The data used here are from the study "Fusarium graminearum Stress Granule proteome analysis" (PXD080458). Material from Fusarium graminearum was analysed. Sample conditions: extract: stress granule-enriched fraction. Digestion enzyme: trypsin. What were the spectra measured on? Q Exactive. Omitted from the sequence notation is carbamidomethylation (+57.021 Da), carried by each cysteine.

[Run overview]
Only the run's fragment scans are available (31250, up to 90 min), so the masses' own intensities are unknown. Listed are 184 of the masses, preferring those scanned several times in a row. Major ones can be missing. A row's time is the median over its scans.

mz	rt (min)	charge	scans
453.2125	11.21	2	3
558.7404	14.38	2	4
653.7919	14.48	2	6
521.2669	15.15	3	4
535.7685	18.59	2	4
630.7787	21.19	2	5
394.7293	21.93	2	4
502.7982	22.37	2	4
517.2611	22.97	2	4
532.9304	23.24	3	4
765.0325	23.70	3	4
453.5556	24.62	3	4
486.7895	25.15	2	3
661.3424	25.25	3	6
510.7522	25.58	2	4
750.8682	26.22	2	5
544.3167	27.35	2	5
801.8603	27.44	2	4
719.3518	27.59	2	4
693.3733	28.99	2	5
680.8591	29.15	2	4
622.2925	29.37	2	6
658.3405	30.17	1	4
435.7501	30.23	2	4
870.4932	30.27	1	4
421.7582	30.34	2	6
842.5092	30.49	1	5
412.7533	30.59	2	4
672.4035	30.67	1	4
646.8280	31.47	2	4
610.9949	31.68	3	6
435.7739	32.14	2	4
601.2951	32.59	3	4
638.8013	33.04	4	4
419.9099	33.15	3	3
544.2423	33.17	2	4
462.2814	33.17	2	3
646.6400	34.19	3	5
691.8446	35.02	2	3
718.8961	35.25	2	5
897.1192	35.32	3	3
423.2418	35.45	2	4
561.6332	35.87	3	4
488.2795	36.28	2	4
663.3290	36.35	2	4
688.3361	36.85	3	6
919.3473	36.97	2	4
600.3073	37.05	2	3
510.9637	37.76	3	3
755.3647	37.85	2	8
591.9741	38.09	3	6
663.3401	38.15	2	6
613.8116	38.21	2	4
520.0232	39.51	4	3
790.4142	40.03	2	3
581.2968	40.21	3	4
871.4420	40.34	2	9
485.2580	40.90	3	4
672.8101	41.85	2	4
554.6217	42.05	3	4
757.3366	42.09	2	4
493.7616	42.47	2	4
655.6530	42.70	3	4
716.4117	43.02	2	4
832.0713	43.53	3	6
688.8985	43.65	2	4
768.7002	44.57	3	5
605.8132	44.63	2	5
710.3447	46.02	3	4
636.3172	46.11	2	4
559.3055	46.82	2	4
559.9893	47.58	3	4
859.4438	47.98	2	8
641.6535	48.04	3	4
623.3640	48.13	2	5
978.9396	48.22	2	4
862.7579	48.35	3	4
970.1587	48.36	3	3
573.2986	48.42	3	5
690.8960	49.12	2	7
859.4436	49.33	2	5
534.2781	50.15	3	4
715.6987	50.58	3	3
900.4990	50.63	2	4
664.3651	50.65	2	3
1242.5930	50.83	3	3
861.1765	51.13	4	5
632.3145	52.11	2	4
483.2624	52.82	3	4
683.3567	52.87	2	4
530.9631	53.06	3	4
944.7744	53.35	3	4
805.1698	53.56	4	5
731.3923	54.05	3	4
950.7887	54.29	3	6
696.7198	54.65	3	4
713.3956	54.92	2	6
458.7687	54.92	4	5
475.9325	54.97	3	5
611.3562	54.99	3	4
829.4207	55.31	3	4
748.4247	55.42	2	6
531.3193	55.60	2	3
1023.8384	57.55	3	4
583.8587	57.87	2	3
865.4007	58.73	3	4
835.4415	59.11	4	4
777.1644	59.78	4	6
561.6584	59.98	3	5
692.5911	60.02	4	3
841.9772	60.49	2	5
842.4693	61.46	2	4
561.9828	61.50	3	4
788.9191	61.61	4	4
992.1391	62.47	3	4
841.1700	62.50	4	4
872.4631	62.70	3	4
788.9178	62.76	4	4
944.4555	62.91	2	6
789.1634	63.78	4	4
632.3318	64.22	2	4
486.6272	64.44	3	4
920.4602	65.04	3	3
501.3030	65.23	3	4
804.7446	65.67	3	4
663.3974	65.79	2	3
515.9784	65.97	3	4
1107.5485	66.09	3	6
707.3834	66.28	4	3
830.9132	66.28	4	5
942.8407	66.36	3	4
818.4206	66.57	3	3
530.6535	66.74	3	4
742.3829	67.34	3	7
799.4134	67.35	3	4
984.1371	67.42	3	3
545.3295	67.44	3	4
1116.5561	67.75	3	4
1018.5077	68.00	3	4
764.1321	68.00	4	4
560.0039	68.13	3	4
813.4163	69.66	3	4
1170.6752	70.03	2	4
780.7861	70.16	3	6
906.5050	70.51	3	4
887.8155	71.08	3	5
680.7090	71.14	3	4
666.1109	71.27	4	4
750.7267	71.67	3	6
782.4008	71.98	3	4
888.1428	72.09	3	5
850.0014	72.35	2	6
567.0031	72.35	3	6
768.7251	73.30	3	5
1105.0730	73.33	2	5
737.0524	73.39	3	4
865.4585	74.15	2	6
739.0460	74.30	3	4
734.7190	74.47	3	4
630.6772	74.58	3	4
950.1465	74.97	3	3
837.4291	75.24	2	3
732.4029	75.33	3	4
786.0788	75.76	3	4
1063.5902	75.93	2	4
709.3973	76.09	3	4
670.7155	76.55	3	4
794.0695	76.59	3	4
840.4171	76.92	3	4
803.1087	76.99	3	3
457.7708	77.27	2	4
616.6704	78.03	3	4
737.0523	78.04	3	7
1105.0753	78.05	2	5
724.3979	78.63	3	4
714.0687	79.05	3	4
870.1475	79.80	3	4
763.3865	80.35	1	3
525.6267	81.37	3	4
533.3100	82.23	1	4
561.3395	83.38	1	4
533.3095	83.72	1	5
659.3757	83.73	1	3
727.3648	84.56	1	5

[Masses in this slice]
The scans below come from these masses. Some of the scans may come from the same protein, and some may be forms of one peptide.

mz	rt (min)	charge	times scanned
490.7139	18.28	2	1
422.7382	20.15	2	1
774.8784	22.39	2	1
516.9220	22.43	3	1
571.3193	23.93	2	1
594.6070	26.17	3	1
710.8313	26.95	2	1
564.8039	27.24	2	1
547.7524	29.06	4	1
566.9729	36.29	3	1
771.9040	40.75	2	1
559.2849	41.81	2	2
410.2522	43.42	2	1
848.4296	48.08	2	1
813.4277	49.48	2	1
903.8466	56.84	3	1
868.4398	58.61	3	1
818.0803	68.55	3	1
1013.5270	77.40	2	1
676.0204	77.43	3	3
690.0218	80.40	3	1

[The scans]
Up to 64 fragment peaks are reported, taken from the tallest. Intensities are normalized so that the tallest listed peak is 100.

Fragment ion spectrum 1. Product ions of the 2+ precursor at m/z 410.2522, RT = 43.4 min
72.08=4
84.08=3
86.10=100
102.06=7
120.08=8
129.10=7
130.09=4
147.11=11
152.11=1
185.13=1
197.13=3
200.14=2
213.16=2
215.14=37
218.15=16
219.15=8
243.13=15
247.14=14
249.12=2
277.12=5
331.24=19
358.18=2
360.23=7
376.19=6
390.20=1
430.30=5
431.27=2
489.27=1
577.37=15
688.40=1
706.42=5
ID: LEFVLAK
Certainty: confident
Other candidates: none
From: CORD and CS domain-containing protein (FUG_LOCUS257655, A0A2H3GCF7, Gibberella zeae)
Annotation:
147.11,y1 +K
218.15,y2 +A
331.24,y3 +L
430.30,y4 +V
577.37,y5 +F
706.42,y6 +E
243.13,b2 +LE
390.20,b3 +F
489.27,b4 +V
129.10,y1-H2O
130.09,y1-NH3
200.14,y2-H2O
688.40,y6-H2O
215.14,a2
185.13,int. LA
213.16,int. VL
219.15,int. FV-CO
247.14,int. FV
249.12,int. EF-CO
277.12,int. EF
358.18,int. EFV-H2O
360.23,int. FVL
376.19,int. EFV
431.27,int. FVLA
72.08,imm. V
84.08,imm. K-NH3
86.10,imm. L/I
102.06,imm. E
120.08,imm. F

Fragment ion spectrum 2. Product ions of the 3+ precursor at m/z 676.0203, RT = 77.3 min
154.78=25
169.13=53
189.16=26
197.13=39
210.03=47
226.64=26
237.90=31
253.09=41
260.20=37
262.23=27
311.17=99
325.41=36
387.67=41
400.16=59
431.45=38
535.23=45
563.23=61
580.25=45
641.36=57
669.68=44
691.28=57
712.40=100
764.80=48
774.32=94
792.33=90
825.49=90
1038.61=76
ID: HDFYQTPVNVIASFFLK
Certainty: confident
Other candidates: none
From: CORD and CS domain-containing protein (FUG_LOCUS257655, A0A2H3GCF7, Gibberella zeae)
Annotation:
260.20,y2 +LK
641.36,y5 +SFF
712.40,y6 +A
825.49,y7 +I
1038.61,y9 +NV
253.09,b2 +HD
400.16,b3 +F
563.23,b4 +Y
691.28,b5 +Q
792.33,b6 +T
774.32,b6-H2O
387.67,b6-H2O(2+)
535.23,a4
169.13,int. PV-CO
197.13,int. PV
311.17,int. PVN

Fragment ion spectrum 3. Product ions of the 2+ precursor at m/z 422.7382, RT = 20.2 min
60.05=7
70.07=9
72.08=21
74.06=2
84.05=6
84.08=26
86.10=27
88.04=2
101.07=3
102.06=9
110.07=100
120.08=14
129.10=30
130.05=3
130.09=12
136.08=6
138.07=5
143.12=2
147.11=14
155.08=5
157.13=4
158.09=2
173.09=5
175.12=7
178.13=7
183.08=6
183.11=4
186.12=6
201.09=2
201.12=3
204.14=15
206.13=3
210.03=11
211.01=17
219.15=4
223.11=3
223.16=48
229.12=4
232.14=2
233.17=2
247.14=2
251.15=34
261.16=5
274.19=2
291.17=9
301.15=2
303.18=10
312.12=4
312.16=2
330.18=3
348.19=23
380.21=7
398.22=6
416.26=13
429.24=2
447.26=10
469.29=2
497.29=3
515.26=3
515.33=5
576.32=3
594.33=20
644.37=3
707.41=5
ID: HLFVGSGK
Certainty: confident
Other candidates: none
From: CORD and CS domain-containing protein (FUG_LOCUS257655, A0A2H3GCF7, Gibberella zeae)
Annotation:
147.11,y1 +K
204.14,y2 +G
291.17,y3 +S
348.19,y4 +G
447.26,y5 +V
594.33,y6 +F
707.41,y7 +L
251.15,b2 +HL
398.22,b3 +F
497.29,b4 +V
129.10,y1-H2O
130.09,y1-NH3
186.12,y2-H2O
330.18,y4-H2O
429.24,y5-H2O
576.32,y6-H2O
380.21,b3-H2O
223.16,a2
469.29,a4
219.15,int. FV-CO
233.17,int. LF-CO
247.14,int. FV
261.16,int. LF
301.15,int. VGSG
60.05,imm. S
72.08,imm. V
84.08,imm. K-NH3
86.10,imm. L/I
110.07,imm. H
120.08,imm. F

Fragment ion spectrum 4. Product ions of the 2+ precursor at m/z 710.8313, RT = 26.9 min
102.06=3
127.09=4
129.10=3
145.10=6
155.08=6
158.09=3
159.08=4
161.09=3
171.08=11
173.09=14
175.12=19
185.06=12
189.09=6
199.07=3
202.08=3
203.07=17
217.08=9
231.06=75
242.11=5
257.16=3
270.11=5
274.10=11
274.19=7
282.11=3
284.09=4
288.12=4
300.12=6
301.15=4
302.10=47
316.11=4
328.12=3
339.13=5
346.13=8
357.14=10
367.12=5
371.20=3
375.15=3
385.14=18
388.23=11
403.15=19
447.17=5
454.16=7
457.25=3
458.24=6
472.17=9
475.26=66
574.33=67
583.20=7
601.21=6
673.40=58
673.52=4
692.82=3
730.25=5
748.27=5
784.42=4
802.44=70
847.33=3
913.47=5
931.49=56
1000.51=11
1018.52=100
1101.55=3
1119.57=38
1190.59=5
ID: DDATSEEVVSNVR
Certainty: confident
Other candidates: none
From: CORD and CS domain-containing protein (FUG_LOCUS257655, A0A2H3GCF7, Gibberella zeae)
Annotation:
175.12,y1 +R
274.19,y2 +V
388.23,y3 +N
475.26,y4 +S
574.33,y5 +V
673.40,y6 +V
802.44,y7 +E
931.49,y8 +E
1018.52,y9 +S
1119.57,y10 +T
1190.59,y11 +A
231.06,b2 +DD
302.10,b3 +A
403.15,b4 +T
748.27,b7 +SEE
847.33,b8 +V
158.09,y1-NH3
257.16,y2-NH3
371.20,y3-NH3
458.24,y4-NH3
913.47,y8-H2O
1000.51,y9-H2O
1101.55,y10-H2O
284.09,b3-H2O
385.14,b4-H2O
472.17,b5-H2O
601.21,b6-H2O
730.25,b7-H2O
203.07,a2
274.10,a3
375.15,a4
145.10,int. AT-CO
155.08,int. AT-H2O
161.09,int. TS-CO
171.08,int. TS-H2O
173.09,int. AT
189.09,int. TS
199.07,int. SE-H2O
202.08,int. SN
217.08,int. SE
270.11,int. DAT-H2O
288.12,int. DAT
301.15,int. VSN
328.12,int. SEE-H2O
346.13,int. SEE
447.17,int. TSEE
102.06,imm. E

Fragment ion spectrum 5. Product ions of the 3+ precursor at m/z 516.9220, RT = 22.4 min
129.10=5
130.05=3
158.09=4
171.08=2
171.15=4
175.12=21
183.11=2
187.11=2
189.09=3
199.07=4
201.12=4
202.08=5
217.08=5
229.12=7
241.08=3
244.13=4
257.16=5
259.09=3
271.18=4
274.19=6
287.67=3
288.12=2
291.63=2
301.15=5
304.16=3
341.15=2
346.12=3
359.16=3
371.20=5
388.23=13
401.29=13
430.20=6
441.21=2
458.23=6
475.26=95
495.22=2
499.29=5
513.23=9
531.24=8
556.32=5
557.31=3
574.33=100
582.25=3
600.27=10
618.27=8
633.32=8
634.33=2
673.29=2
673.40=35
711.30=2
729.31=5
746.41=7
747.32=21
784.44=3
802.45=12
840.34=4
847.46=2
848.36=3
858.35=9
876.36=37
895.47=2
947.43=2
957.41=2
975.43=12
Against scan 4, this peptide measures about 128.10 Da heavier. Shared peaks include that scan's y1, y2, y3, y4, y5, y6 and y7. Shifted by that mass: that scan's b2 to 359.16 (b3 here), b3 to 430.20 (b4 here), b4 to 531.24 (b5 here), b7 to 876.36 (b8 here), b8 to 975.43 (b9 here).
ID: KDDATSEEVVSNVR
Certainty: confident
Other candidates: none
From: CORD and CS domain-containing protein (FUG_LOCUS257655, A0A2H3GCF7, Gibberella zeae)
Annotation:
175.12,y1 +R
274.19,y2 +V
388.23,y3 +N
475.26,y4 +S
574.33,y5 +V
287.67,y5(2+)
673.40,y6 +V
802.45,y7 +E
244.13,b2 +KD
359.16,b3 +D
430.20,b4 +A
531.24,b5 +T
618.27,b6 +S
747.32,b7 +E
876.36,b8 +E
975.43,b9 +V
158.09,y1-NH3
257.16,y2-NH3
371.20,y3-NH3
458.23,y4-NH3
556.32,y5-H2O
557.31,y5-NH3
784.44,y7-H2O
341.15,b3-H2O
171.08,b3-H2O(2+)
513.23,b5-H2O
600.27,b6-H2O
729.31,b7-H2O
858.35,b8-H2O
957.41,b9-H2O
848.36,a8
947.43,a9
187.11,int. VS
189.09,int. TS
199.07,int. SE-H2O
201.12,int. EV-CO
202.08,int. SN
217.08,int. SE
229.12,int. EV
241.08,int. EE-H2O
259.09,int. EE
288.12,int. DAT
301.15,int. VSN
346.12,int. SEE

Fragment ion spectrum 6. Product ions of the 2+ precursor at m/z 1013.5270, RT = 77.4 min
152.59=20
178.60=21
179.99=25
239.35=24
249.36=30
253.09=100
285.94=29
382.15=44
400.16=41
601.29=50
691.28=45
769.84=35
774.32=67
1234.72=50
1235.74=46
Same neutral mass as scan 2, in a different charge state and at about the same time. Shared peaks include scan 2's b2, b3 and b5.
ID: HDFYQTPVNVIASFFLK
Certainty: probable
Other candidates: none
From: CORD and CS domain-containing protein (FUG_LOCUS257655, A0A2H3GCF7, Gibberella zeae)
Annotation:
1234.72,y11
253.09,b2 +HD
400.16,b3 +F
691.28,b5 +YQ
601.29,b10(2+)
382.15,b3-H2O
774.32,b6-H2O

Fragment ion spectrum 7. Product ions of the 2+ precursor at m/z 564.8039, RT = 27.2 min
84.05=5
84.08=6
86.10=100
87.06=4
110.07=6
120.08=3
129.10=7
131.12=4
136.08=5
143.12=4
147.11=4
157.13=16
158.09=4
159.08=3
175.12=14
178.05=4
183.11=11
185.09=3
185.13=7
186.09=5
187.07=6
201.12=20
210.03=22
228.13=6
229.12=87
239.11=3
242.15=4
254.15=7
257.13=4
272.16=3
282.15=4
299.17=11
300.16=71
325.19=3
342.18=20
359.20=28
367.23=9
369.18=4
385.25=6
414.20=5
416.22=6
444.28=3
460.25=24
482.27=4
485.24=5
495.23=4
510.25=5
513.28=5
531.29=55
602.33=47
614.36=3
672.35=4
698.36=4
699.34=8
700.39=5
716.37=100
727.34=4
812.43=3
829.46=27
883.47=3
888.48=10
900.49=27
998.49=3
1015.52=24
ID: IDALNAATPSR
Certainty: confident
Other candidates: none
From: CORD and CS domain-containing protein (FUG_LOCUS257655, A0A2H3GCF7, Gibberella zeae)
Annotation:
175.12,y1 +R
359.20,y3 +PS
460.25,y4 +T
531.29,y5 +A
602.33,y6 +A
716.37,y7 +N
829.46,y8 +L
900.49,y9 +A
1015.52,y10 +D
229.12,b2 +ID
300.16,b3 +A
158.09,y1-NH3
342.18,y3-NH3
513.28,y5-H2O
698.36,y7-H2O
699.34,y7-NH3
812.43,y8-NH3
883.47,y9-NH3
998.49,y10-NH3
282.15,b3-H2O
510.25,b5-NH3
201.12,a2
272.16,a3
157.13,int. AL-CO
159.08,int. DA-CO
185.09,int. PS
185.13,int. AL
186.09,int. NA
187.07,int. DA
228.13,int. LN
257.13,int. NAA
299.17,int. ALN
414.20,int. DALN
86.10,imm. L/I
87.06,imm. N

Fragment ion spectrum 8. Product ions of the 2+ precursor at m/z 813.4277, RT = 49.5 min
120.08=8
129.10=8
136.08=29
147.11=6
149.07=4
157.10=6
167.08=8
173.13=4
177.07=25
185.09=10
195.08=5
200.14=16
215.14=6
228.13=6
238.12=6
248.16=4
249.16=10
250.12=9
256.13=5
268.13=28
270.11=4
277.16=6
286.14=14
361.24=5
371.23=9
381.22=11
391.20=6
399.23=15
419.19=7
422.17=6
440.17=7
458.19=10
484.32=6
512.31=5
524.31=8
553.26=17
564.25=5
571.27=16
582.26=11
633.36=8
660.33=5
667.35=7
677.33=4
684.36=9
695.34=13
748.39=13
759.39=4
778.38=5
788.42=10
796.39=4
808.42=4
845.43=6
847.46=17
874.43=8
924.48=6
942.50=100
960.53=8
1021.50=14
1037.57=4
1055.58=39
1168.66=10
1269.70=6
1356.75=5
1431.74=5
ID: GDPSTILPGTYYLTK
Certainty: confident
Other candidates: none
From: Hydroxymethylglutaryl-CoA synthase ERG13 (RGE13, I1RY35, Gibberella zeae)
Annotation:
147.11,y1 +K
248.16,y2 +T
361.24,y3 +L
524.31,y4 +Y
788.42,y6 +TY
845.43,y7 +G
942.50,y8 +P
1055.58,y9 +L
1168.66,y10 +I
1356.75,y12 +ST
270.11,b3 +GDP
458.19,b5 +ST
571.27,b6 +I
684.36,b7 +L
129.10,y1-H2O
924.48,y8-H2O
1037.57,y9-H2O
553.26,b6-H2O
157.10,int. PS-CO
167.08,int. PS-H2O
185.09,int. PS
215.14,int. TI
238.12,int. PGT-H2O
256.13,int. PGT
268.13,int. PST-H2O
286.14,int. PST
399.23,int. PSTI
419.19,int. PGTY
512.31,int. PSTIL
582.26,int. PGTYY
695.34,int. PGTYYL
136.08,imm. Y
Probable co-eluting peptide: YLYSSDGGEGVDAYIVDTGTNIK (3+, m/z 813.05): b2 277.16, y6 633.36, y7 748.39, y8 847.46, y9 960.53

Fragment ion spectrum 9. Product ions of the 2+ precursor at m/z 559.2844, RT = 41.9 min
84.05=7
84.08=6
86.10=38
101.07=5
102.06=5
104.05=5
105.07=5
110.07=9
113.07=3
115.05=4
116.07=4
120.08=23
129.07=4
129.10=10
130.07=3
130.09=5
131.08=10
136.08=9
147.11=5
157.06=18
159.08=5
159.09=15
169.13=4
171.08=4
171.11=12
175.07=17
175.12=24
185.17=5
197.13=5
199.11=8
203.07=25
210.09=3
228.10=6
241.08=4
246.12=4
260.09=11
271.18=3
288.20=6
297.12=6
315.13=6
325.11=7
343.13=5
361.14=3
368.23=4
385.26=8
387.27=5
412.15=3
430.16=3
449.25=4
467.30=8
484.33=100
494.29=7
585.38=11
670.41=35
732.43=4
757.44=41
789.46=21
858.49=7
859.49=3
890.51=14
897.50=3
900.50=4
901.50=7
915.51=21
ID: SDGTSWPVLR
Certainty: confident
Other candidates: none
From: CORD and CS domain-containing protein (FUG_LOCUS257655, A0A2H3GCF7, Gibberella zeae)
Annotation:
175.12,y1 +R
288.20,y2 +L
387.27,y3 +V
484.33,y4 +P
670.41,y5 +W
757.44,y6 +S
858.49,y7 +T
915.51,y8 +G
203.07,b2 +SD
260.09,b3 +G
361.14,b4 +T
271.18,y2-NH3
467.30,y4-NH3
897.50,y8-H2O
449.25,y8-H2O(2+)
343.13,b4-H2O
430.16,b5-H2O
175.07,a2
131.08,int. GT-CO
159.08,int. GT
169.13,int. PV-CO
197.13,int. PV
86.10,imm. L/I
159.09,imm. W

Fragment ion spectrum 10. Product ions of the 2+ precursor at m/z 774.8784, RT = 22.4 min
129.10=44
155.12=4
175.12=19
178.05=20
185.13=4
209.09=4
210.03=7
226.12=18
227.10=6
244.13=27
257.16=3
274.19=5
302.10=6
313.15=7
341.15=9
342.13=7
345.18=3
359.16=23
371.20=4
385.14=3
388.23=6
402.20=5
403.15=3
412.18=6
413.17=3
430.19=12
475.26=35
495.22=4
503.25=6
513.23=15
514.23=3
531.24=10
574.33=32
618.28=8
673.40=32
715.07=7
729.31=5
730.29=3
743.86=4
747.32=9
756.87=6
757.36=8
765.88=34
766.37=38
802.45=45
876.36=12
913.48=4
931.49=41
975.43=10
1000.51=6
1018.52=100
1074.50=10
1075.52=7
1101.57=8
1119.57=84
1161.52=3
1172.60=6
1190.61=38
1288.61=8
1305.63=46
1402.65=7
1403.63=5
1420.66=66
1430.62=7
Same neutral mass as scan 5, at another charge and at about the same time. Recurring here: scan 5's b9, y1, y2, y3, y4, y5, y6 and y7.
ID: KDDATSEEVVSNVR
Certainty: confident
Other candidates: none
From: CORD and CS domain-containing protein (FUG_LOCUS257655, A0A2H3GCF7, Gibberella zeae)
Annotation:
175.12,y1 +R
274.19,y2 +V
388.23,y3 +N
475.26,y4 +S
574.33,y5 +V
673.40,y6 +V
802.45,y7 +E
931.49,y8 +E
1018.52,y9 +S
1119.57,y10 +T
1190.61,y11 +A
1305.63,y12 +D
1420.66,y13 +D
244.13,b2 +KD
359.16,b3 +D
430.19,b4 +A
531.24,b5 +T
618.28,b6 +S
747.32,b7 +E
876.36,b8 +E
975.43,b9 +V
1074.50,b10 +V
257.16,y2-NH3
371.20,y3-NH3
913.48,y8-H2O
1000.51,y9-H2O
1172.60,y11-H2O
1288.61,y12-NH3
1402.65,y13-H2O
1403.63,y13-NH3
226.12,b2-H2O
227.10,b2-NH3
341.15,b3-H2O
342.13,b3-NH3
412.18,b4-H2O
413.17,b4-NH3
513.23,b5-H2O
729.31,b7-H2O
730.29,b7-NH3
402.20,a4
503.25,a5
765.88,precursor-H2O(2+)
766.37,precursor-NH3(2+)
302.10,int. DDA
403.15,int. DDAT

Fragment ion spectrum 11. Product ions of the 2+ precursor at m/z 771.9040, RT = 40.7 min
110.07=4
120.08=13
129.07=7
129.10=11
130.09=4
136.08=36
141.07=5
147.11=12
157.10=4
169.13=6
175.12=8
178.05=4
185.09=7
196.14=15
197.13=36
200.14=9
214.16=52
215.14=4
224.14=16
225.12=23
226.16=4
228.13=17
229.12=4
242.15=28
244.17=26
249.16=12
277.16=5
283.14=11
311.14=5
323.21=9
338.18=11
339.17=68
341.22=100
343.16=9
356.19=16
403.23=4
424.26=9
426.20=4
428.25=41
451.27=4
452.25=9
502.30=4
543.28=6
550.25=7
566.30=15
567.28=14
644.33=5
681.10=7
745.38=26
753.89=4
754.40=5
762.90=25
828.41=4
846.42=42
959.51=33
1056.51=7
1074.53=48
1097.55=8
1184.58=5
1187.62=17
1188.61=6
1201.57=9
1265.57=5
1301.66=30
ID: QLNLDLTTTDSPPK
Certainty: confident
Other candidates: none
From: CORD and CS domain-containing protein (FUG_LOCUS257655, A0A2H3GCF7, Gibberella zeae)
Annotation:
147.11,y1 +K
244.17,y2 +P
341.22,y3 +P
428.25,y4 +S
543.28,y5 +D
644.33,y6 +T
745.38,y7 +T
846.42,y8 +T
959.51,y9 +L
1074.53,y10 +D
1187.62,y11 +L
1301.66,y12 +N
242.15,b2 +QL
356.19,b3 +N
129.10,y1-H2O
130.09,y1-NH3
226.16,y2-H2O
323.21,y3-H2O
828.41,y8-H2O
224.14,b2-H2O
225.12,b2-NH3
338.18,b3-H2O
339.17,b3-NH3
451.27,b4-H2O
452.25,b4-NH3
566.30,b5-H2O
567.28,b5-NH3
1097.55,b10-H2O
1184.58,b11-H2O
214.16,a2
762.90,precursor-H2O(2+)
157.10,int. SP-CO
185.09,int. SP
197.13,int. LT-H2O
200.14,int. LN-CO
215.14,int. LT
228.13,int. LN
229.12,int. LD
343.16,int. NLD

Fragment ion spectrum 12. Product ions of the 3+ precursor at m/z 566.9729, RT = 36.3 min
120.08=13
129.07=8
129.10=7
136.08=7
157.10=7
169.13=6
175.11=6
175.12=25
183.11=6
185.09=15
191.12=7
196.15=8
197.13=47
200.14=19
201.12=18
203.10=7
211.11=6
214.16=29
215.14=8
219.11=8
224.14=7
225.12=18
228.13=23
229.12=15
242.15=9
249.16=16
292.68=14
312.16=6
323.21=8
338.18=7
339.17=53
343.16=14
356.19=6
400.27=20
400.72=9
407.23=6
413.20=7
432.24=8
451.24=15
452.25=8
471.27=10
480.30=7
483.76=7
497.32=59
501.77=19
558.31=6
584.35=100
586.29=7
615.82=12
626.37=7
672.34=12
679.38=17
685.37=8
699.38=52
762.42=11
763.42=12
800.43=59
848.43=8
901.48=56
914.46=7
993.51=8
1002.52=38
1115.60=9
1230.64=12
Compared with scan 11, this peptide measures about 156.10 Da heavier. The peaks in common include that scan's b2 and b3. Shifted by that mass: scan 11's y2 to 400.27 (y3 here), y3 to 497.32 (y4 here), y4 to 584.35 (y5 here), y5 to 699.38 (y6 here), y6 to 800.43 (y7 here).
ID: QLNLDLTTTDSPPKR
Certainty: confident
Other candidates: none
From: CORD and CS domain-containing protein (FUG_LOCUS257655, A0A2H3GCF7, Gibberella zeae)
Annotation:
175.12,y1 +R
400.27,y3 +PK
497.32,y4 +P
249.16,y4(2+)
584.35,y5 +S
292.68,y5(2+)
699.38,y6 +D
800.43,y7 +T
400.72,y7(2+)
901.48,y8 +T
451.24,y8(2+)
1002.52,y9 +T
501.77,y9(2+)
1115.60,y10 +L
558.31,y10(2+)
1230.64,y11 +D
615.82,y11(2+)
242.15,b2 +QL
356.19,b3 +N
480.30,y4-NH3
224.14,b2-H2O
225.12,b2-NH3
338.18,b3-H2O
339.17,b3-NH3
452.25,b4-NH3
679.38,b6-H2O
214.16,a2
157.10,int. SP-CO
175.11,int. TT-CO
185.09,int. SP
197.13,int. LT-H2O
200.14,int. LN-CO
201.12,int. LD-CO
203.10,int. TT
215.14,int. LT
228.13,int. LN
229.12,int. LD
323.21,int. PPK
343.16,int. NLD

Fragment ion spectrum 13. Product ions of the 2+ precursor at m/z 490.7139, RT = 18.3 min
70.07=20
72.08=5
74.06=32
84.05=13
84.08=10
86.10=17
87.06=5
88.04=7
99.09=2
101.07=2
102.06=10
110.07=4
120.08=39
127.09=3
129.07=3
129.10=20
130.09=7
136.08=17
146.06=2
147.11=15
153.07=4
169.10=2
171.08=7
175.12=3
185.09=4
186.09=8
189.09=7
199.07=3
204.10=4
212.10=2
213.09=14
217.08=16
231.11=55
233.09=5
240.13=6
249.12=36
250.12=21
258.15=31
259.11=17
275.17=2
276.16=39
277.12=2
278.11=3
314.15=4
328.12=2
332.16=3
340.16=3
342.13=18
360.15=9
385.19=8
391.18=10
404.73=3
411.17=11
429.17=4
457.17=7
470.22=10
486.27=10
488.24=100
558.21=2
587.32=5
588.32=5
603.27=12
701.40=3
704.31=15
ID: EFTDPDEK
Certainty: confident
Other candidates: none
From: CORD and CS domain-containing protein (FUG_LOCUS257655, A0A2H3GCF7, Gibberella zeae)
Annotation:
147.11,y1 +K
276.16,y2 +E
391.18,y3 +D
488.24,y4 +P
603.27,y5 +D
704.31,y6 +T
277.12,b2 +EF
129.10,y1-H2O
130.09,y1-NH3
258.15,y2-H2O
470.22,y4-H2O
259.11,b2-H2O
360.15,b3-H2O
102.06,a1
249.12,a2
185.09,int. DP-CO
189.09,int. TD-CO
199.07,int. TD-H2O
213.09,int. DP
217.08,int. TD
328.12,int. DPD
342.13,int. PDE
70.07,imm. P
74.06,imm. T
84.05,imm. E-H2O
84.08,imm. K-NH3
88.04,imm. D
120.08,imm. F

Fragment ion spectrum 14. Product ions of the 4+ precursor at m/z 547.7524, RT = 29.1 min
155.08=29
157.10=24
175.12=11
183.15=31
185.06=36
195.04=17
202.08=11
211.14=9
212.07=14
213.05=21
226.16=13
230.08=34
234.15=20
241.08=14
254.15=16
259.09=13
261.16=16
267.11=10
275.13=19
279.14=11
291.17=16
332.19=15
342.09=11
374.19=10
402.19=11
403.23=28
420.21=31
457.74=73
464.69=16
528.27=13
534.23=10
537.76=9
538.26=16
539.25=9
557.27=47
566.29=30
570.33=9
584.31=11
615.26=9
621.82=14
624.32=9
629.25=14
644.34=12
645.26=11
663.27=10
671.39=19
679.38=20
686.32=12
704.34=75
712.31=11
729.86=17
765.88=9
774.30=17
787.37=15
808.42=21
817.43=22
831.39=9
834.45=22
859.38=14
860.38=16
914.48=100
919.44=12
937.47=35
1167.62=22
ID: DNEECVHHPGVPIFHEGSK
Certainty: confident
Other candidates: none
From: CORD and CS domain-containing protein (FUG_LOCUS257655, A0A2H3GCF7, Gibberella zeae)
Annotation:
234.15,y2 +SK
291.17,y3 +G
420.21,y4 +E
557.27,y5 +H
279.14,y5(2+)
704.34,y6 +F
817.43,y7 +I
914.48,y8 +P
457.74,y8(2+)
1167.62,y11 +PGV
584.31,y11(2+)
230.08,b2 +DN
402.19,y4-H2O
539.25,y5-H2O
644.34,y12-NH3(2+)
212.07,b2-H2O
213.05,b2-NH3
342.09,b3-NH3
629.25,b11-NH3(2+)
202.08,a2
155.08,int. PG
157.10,int. GV
183.15,int. PI-CO
211.14,int. PI
241.08,int. EE-H2O
254.15,int. PGV
259.09,int. EE
267.11,int. HE
275.13,int. HH
374.19,int. VHH
534.23,int. CVHH

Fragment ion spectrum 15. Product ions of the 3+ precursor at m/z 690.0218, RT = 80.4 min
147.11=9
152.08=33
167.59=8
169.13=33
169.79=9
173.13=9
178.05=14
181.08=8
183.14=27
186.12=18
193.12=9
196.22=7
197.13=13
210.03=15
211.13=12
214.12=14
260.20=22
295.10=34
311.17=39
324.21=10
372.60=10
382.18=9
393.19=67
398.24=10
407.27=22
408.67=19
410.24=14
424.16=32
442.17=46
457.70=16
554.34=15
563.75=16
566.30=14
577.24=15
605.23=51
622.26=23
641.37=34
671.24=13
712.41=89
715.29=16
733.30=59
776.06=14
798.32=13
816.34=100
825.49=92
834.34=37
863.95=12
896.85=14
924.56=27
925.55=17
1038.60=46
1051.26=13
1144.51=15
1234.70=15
Relative to scan 6, this peptide measures about 42.00 Da heavier. Moved by the same mass: scan 6's b2 to 295.10, b3 to 442.17, b5 to 733.30.
ID: (ac)-HDFYQTPVNVIASFFLK
Certainty: probable
Other candidates: none
From: CORD and CS domain-containing protein (FUG_LOCUS257655, A0A2H3GCF7, Gibberella zeae)
Annotation:
147.11,y1 +K
260.20,y2 +L
407.27,y3 +F
554.34,y4 +F
641.37,y5 +S
712.41,y6 +A
825.49,y7 +I
924.56,y8 +V
1038.60,y9 +N
295.10,b2 +(ac)-HD
442.17,b3 +F
605.23,b4 +Y
733.30,b5 +Q
834.34,b6 +T
1144.51,b9 +PVN
424.16,b3-H2O
715.29,b5-H2O
816.34,b6-H2O
408.67,b6-H2O(2+)
563.75,b9-H2O(2+)
152.08,a1
577.24,a4
169.13,int. PV-CO
186.12,int. VN-CO
197.13,int. PV
214.12,int. VN
311.17,int. PVN
382.18,int. SFF
398.24,int. NVIA
410.24,int. PVNV

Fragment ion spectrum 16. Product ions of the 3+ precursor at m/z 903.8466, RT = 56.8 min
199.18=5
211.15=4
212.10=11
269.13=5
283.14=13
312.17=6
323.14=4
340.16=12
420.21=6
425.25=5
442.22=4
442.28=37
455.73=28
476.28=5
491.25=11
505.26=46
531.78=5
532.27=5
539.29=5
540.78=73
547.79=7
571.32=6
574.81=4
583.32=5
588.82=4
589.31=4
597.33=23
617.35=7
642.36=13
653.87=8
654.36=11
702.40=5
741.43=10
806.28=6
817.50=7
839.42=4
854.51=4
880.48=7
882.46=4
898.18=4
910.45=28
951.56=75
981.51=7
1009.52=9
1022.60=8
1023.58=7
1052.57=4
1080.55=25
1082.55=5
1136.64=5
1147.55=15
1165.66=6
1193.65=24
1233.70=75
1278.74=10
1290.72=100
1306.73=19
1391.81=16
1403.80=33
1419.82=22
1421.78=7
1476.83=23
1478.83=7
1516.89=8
ID: GNARPTGGAGAVALLIGPNAPIVAEPGLR
Certainty: confident
Other candidates: none
From: Hydroxymethylglutaryl-CoA synthase ERG13 (RGE13, I1RY35, Gibberella zeae)
Annotation:
442.28,y4
571.32,y5 +E
642.36,y6 +A
741.43,y7 +V
854.51,y8 +I
951.56,y9 +P
476.28,y9(2+)
1022.60,y10 +A
1136.64,y11 +N
1233.70,y12 +P
617.35,y12(2+)
1290.72,y13 +G
1403.80,y14 +I
702.40,y14(2+)
1516.89,y15 +L
420.21,b10(2+)
910.45,b11 +A
455.73,b11(2+)
1009.52,b12 +V
505.26,b12(2+)
1080.55,b13 +A
540.78,b13(2+)
1193.65,b14 +L
597.33,b14(2+)
1306.73,b15 +L
653.87,b15(2+)
1419.82,b16 +I
1476.83,b17 +G
425.25,y4-NH3
531.78,b13-H2O(2+)
532.27,b13-NH3(2+)
882.46,a11
1052.57,a13
1278.74,a15
1391.81,a16
898.18,precursor-NH3(3+)
211.15,int. PI
212.10,int. PN
269.13,int. GPN
283.14,int. PNA
340.16,int. GPNA
654.36,b15(2+) isotope

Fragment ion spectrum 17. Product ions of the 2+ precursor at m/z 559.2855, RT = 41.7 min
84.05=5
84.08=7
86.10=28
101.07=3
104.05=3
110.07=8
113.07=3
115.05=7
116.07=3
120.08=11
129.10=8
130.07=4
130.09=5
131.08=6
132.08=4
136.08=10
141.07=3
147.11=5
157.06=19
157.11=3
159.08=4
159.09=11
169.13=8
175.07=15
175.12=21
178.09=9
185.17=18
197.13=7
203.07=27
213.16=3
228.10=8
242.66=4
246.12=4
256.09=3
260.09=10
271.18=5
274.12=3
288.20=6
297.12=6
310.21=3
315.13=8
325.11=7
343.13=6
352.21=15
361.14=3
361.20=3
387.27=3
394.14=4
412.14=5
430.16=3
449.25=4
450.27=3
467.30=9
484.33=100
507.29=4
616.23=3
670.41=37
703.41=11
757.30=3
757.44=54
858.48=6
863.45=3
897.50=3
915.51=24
Same precursor as scan 9 and at about the same time. Recurring here: scan 9's y1, y2, y3, y4, y5, y6, y7 and y8.
ID: SDGTSWPVLR
Certainty: confident
Other candidates: none
From: CORD and CS domain-containing protein (FUG_LOCUS257655, A0A2H3GCF7, Gibberella zeae)
Annotation:
175.12,y1 +R
288.20,y2 +L
387.27,y3 +V
484.33,y4 +P
670.41,y5 +W
757.44,y6 +S
858.48,y7 +T
915.51,y8 +G
203.07,b2 +SD
260.09,b3 +G
361.14,b4 +T
157.11,y1-H2O
271.18,y2-NH3
467.30,y4-NH3
897.50,y8-H2O
449.25,y8-H2O(2+)
343.13,b4-H2O
430.16,b5-H2O
616.23,b6-H2O
175.07,a2
131.08,int. GT-CO
141.07,int. GT-H2O
159.08,int. GT
169.13,int. PV-CO
185.17,int. VL-CO
197.13,int. PV
213.16,int. VL
246.12,int. SW-CO
274.12,int. SW
310.21,int. PVL
86.10,imm. L/I
159.09,imm. W

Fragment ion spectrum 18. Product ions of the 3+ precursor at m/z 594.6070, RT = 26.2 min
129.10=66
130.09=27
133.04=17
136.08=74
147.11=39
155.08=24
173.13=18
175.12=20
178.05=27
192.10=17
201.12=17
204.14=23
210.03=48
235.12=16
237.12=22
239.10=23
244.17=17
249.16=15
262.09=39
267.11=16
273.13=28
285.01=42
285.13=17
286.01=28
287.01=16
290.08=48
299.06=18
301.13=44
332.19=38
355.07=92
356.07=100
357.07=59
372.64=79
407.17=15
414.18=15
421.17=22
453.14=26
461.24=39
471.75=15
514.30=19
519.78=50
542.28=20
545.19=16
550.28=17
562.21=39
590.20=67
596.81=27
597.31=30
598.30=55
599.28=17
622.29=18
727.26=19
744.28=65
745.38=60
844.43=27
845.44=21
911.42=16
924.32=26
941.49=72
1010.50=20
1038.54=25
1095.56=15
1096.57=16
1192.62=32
ID: CEYHPGPPVFHEGQK
Certainty: confident
Other candidates: none
From: CORD and CS domain-containing protein (FUG_LOCUS257655, A0A2H3GCF7, Gibberella zeae)
Annotation:
147.11,y1 +K
332.19,y3 +GQ
461.24,y4 +E
598.30,y5 +H
844.43,y7 +VF
941.49,y8 +P
1038.54,y9 +P
519.78,y9(2+)
1095.56,y10 +G
1192.62,y11 +P
596.81,y11(2+)
290.08,b2 +CE
453.14,b3 +Y
590.20,b4 +H
744.28,b6 +PG
372.64,b6(2+)
421.17,b7(2+) +P
129.10,y1-H2O
130.09,y1-NH3
133.04,a1
262.09,a2
562.21,a4
155.08,int. PG
235.12,int. HP
267.11,int. HE
273.13,int. YH-CO
285.13,int. FH
301.13,int. YH
414.18,int. FHE
136.08,imm. Y
597.31,y11(2+) isotope
1096.57,y10 isotope

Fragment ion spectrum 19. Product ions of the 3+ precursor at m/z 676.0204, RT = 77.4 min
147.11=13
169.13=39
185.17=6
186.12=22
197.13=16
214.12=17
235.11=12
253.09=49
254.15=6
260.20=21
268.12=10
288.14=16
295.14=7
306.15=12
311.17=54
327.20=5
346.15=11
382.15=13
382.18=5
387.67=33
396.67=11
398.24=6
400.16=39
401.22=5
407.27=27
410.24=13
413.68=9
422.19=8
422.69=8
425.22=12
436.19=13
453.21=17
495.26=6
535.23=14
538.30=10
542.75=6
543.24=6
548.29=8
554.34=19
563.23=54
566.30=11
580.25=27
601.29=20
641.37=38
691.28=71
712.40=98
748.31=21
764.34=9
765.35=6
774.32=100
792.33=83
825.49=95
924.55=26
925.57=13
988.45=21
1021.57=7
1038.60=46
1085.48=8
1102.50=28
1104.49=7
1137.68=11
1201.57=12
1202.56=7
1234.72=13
The same neutral mass as scan 6, in a different charge state and at about the same time. Recurring here: that scan's b2, b3, b5, b10(2+) and y11.
ID: HDFYQTPVNVIASFFLK
Certainty: confident
Other candidates: none
From: CORD and CS domain-containing protein (FUG_LOCUS257655, A0A2H3GCF7, Gibberella zeae)
Annotation:
147.11,y1 +K
260.20,y2 +L
407.27,y3 +F
554.34,y4 +F
641.37,y5 +S
712.40,y6 +A
825.49,y7 +I
924.55,y8 +V
1038.60,y9 +N
1137.68,y10 +V
1234.72,y11 +P
253.09,b2 +HD
400.16,b3 +F
563.23,b4 +Y
691.28,b5 +Q
346.15,b5(2+)
792.33,b6 +T
396.67,b6(2+)
988.45,b8 +PV
1102.50,b9 +N
1201.57,b10 +V
601.29,b10(2+)
1021.57,y9-NH3
382.15,b3-H2O
774.32,b6-H2O
387.67,b6-H2O(2+)
436.19,b7-H2O(2+)
1085.48,b9-NH3
542.75,b9-H2O(2+)
543.24,b9-NH3(2+)
535.23,a4
764.34,a6
169.13,int. PV-CO
186.12,int. VN-CO
197.13,int. PV
214.12,int. VN
235.11,int. SF
288.14,int. ASF-H2O
295.14,int. FF
306.15,int. ASF
311.17,int. PVN
327.20,int. NVI
398.24,int. NVIA
410.24,int. PVNV
453.21,int. ASFF
495.26,int. SFFL

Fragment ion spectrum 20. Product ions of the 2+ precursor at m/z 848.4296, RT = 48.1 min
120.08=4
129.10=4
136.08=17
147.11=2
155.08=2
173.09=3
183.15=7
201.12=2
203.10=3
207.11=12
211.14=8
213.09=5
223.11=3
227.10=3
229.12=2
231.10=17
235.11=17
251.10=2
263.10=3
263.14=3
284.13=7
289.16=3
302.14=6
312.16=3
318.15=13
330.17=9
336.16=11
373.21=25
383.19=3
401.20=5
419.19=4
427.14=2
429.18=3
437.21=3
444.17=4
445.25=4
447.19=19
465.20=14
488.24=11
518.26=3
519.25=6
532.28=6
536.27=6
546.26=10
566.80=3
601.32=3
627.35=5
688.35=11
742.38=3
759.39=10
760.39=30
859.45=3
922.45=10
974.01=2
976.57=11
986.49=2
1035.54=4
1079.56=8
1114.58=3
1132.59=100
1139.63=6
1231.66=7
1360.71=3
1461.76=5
ID: YATEVPLYASIDPEK
Certainty: confident
Other candidates: none
From: CORD and CS domain-containing protein (FUG_LOCUS257655, A0A2H3GCF7, Gibberella zeae)
Annotation:
147.11,y1 +K
373.21,y3 +PE
488.24,y4 +D
601.32,y5 +I
688.35,y6 +S
759.39,y7 +A
922.45,y8 +Y
1035.54,y9 +L
1132.59,y10 +P
566.80,y10(2+)
1231.66,y11 +V
1360.71,y12 +E
1461.76,y13 +T
235.11,b2 +YA
336.16,b3 +T
465.20,b4 +E
129.10,y1-H2O
1114.58,y10-H2O
318.15,b3-H2O
447.19,b4-H2O
546.26,b5-H2O
207.11,a2
437.21,a4
155.08,int. AT-H2O
173.09,int. AT
183.15,int. PL-CO
201.12,int. SI
203.10,int. TE-CO
211.14,int. PL
213.09,int. DP
227.10,int. PE
229.12,int. EV
231.10,int. TE
284.13,int. ATE-H2O
302.14,int. ATE
312.16,int. TEV-H2O
330.17,int. TEV
401.20,int. ATEV
445.25,int. PLYA
136.08,imm. Y

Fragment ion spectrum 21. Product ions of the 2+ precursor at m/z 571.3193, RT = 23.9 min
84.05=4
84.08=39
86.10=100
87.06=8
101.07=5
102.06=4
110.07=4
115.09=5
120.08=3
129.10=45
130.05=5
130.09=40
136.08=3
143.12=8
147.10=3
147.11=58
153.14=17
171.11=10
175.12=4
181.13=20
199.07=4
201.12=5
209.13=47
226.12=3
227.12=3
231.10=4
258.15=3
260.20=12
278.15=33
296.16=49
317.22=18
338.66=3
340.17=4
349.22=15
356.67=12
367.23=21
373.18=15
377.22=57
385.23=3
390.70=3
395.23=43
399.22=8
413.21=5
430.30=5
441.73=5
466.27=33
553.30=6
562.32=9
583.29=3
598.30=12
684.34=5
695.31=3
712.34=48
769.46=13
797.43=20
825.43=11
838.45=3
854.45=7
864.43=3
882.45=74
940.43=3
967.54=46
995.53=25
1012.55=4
ID: (ac)-SSRPQNIGIK
Certainty: confident
Other candidates: none
From: Hydroxymethylglutaryl-CoA synthase ERG13 (RGE13, I1RY35, Gibberella zeae)
Annotation:
147.11,y1 +K
260.20,y2 +I
317.22,y3 +G
430.30,y4 +I
769.46,y7 +PQN
385.23,y7(2+)
130.05,b1 +(ac)-S
373.18,b3 +SR
598.30,b5 +PQ
712.34,b6 +N
356.67,b6(2+)
825.43,b7 +I
413.21,b7(2+)
882.45,b8 +G
441.73,b8(2+)
995.53,b9 +I
129.10,y1-H2O
130.09,y1-NH3
199.07,b2-H2O
695.31,b6-NH3
864.43,b8-H2O
102.06,a1
684.34,a6
797.43,a7
854.45,a8
967.54,a9
562.32,precursor-H2O(2+)
143.12,int. IG-CO
171.11,int. IG
226.12,int. PQ
340.17,int. PQN
84.05,imm. Q-NH3
84.08,imm. K-NH3
86.10,imm. L/I
87.06,imm. N
101.07,imm. Q

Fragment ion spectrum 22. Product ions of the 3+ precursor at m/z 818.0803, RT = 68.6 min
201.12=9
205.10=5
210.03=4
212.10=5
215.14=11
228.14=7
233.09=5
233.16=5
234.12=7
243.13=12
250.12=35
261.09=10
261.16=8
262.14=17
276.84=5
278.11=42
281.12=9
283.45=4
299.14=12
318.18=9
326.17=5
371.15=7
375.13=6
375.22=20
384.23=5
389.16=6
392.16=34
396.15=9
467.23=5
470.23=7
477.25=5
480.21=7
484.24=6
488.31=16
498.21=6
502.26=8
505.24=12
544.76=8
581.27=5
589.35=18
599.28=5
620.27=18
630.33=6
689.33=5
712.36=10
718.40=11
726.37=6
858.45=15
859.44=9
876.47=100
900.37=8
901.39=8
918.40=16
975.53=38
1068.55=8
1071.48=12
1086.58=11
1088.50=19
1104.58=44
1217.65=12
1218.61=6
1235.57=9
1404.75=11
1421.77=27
ID: NYNIDPNSIGFLEVGTETLLDK
Certainty: confident
Other candidates: none
From: Hydroxymethylglutaryl-CoA synthase ERG13 (RGE13, I1RY35, Gibberella zeae)
Annotation:
262.14,y2 +DK
375.22,y3 +L
488.31,y4 +L
589.35,y5 +T
718.40,y6 +E
876.47,y8 +GT
975.53,y9 +V
1104.58,y10 +E
1217.65,y11 +L
1421.77,y13 +GF
278.11,b2 +NY
392.16,b3 +N
505.24,b4 +I
620.27,b5 +D
918.40,b8 +PNS
1088.50,b10 +IG
1235.57,b11 +F
858.45,y8-H2O
859.44,y8-NH3
261.09,b2-NH3
375.13,b3-NH3
1071.48,b10-NH3
250.12,a2
477.25,a4
201.12,int. SI
205.10,int. GF
212.10,int. PN
215.14,int. TL
228.14,int. NI
233.16,int. FL-CO
243.13,int. LE
261.16,int. FL
281.12,int. PNS-H2O
299.14,int. PNS
318.18,int. IGF
389.16,int. GTET

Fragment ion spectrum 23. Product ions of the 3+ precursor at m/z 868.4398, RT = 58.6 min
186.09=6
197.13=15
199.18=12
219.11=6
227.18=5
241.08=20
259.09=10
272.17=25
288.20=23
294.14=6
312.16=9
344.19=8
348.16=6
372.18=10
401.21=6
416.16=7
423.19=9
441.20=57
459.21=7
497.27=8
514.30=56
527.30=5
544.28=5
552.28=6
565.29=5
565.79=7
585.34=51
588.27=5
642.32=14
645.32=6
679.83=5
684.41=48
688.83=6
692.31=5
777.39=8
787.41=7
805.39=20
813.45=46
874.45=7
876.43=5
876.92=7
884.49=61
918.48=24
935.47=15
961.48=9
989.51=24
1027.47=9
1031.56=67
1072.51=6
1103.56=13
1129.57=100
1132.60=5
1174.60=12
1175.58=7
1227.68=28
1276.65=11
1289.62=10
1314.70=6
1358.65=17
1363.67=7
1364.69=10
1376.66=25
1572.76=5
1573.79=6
ID: LLYHDYLANADSPVFAEVAPELR
Certainty: confident
Other candidates: none
From: Hydroxymethylglutaryl-CoA synthase ERG13 (RGE13, I1RY35, Gibberella zeae)
Annotation:
288.20,y2 +LR
514.30,y4 +PE
585.34,y5 +A
684.41,y6 +V
813.45,y7 +E
884.49,y8 +A
1031.56,y9 +F
1227.68,y11 +PV
1314.70,y12 +S
227.18,b2 +LL
527.30,b4 +YH
642.32,b5 +D
805.39,b6 +Y
918.48,b7 +L
989.51,b8 +A
1103.56,b9 +N
552.28,b9(2+)
1174.60,b10 +A
1289.62,b11 +D
1376.66,b12 +S
688.83,b12(2+)
1572.76,b14 +PV
497.27,y4-NH3
1358.65,b12-H2O
679.83,b12-H2O(2+)
199.18,a2
777.39,a6
186.09,int. AN
197.13,int. PV
219.11,int. FA
348.16,int. FAE
416.16,int. YHD
544.28,int. PVFAE

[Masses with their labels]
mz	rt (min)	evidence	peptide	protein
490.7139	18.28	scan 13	EFTDPDEK	CORD and CS domain-containing protein (A0A2H3GCF7)
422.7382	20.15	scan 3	HLFVGSGK	CORD and CS domain-containing protein (A0A2H3GCF7)
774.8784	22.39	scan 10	KDDATSEEVVSNVR	CORD and CS domain-containing protein (A0A2H3GCF7)
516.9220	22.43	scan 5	KDDATSEEVVSNVR	CORD and CS domain-containing protein (A0A2H3GCF7)
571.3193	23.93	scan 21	(ac)-SSRPQNIGIK	RGE13
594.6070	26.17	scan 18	CEYHPGPPVFHEGQK	CORD and CS domain-containing protein (A0A2H3GCF7)
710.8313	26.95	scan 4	DDATSEEVVSNVR	CORD and CS domain-containing protein (A0A2H3GCF7)
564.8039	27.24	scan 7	IDALNAATPSR	CORD and CS domain-containing protein (A0A2H3GCF7)
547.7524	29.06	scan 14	DNEECVHHPGVPIFHEGSK	CORD and CS domain-containing protein (A0A2H3GCF7)
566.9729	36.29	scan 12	QLNLDLTTTDSPPKR	CORD and CS domain-containing protein (A0A2H3GCF7)
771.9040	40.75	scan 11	QLNLDLTTTDSPPK	CORD and CS domain-containing protein (A0A2H3GCF7)
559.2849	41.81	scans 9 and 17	SDGTSWPVLR	CORD and CS domain-containing protein (A0A2H3GCF7)
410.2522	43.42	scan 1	LEFVLAK	CORD and CS domain-containing protein (A0A2H3GCF7)
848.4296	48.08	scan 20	YATEVPLYASIDPEK	CORD and CS domain-containing protein (A0A2H3GCF7)
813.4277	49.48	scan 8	GDPSTILPGTYYLTK	RGE13
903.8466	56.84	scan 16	GNARPTGGAGAVALLIGPNAPIVAEPGLR	RGE13
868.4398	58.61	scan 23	LLYHDYLANADSPVFAEVAPELR	RGE13
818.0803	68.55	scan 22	NYNIDPNSIGFLEVGTETLLDK	RGE13
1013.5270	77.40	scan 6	HDFYQTPVNVIASFFLK	CORD and CS domain-containing protein (A0A2H3GCF7)
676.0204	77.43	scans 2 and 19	HDFYQTPVNVIASFFLK	CORD and CS domain-containing protein (A0A2H3GCF7)
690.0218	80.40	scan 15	(ac)-HDFYQTPVNVIASFFLK	CORD and CS domain-containing protein (A0A2H3GCF7)

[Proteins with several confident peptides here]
- Scans 1, 2, 3, 4, 5, 6, 7, 9, 10, 11, 12, 13, 14, 15, 17, 18, 19 and 20: 13 peptides of CORD and CS domain-containing protein (FUG_LOCUS257655, A0A2H3GCF7, Gibberella zeae). These scans cover residues 13-35, 85-95, 145-163, 190-228, 243-272 and 282-298 of its 316 residues.
- Scans 8, 16, 21, 22 and 23: 5 peptides of Hydroxymethylglutaryl-CoA synthase ERG13 (RGE13, I1RY35, Gibberella zeae). These scans cover residues 2-11, 70-91, 155-183, 273-295 and 429-443 of its 456 residues.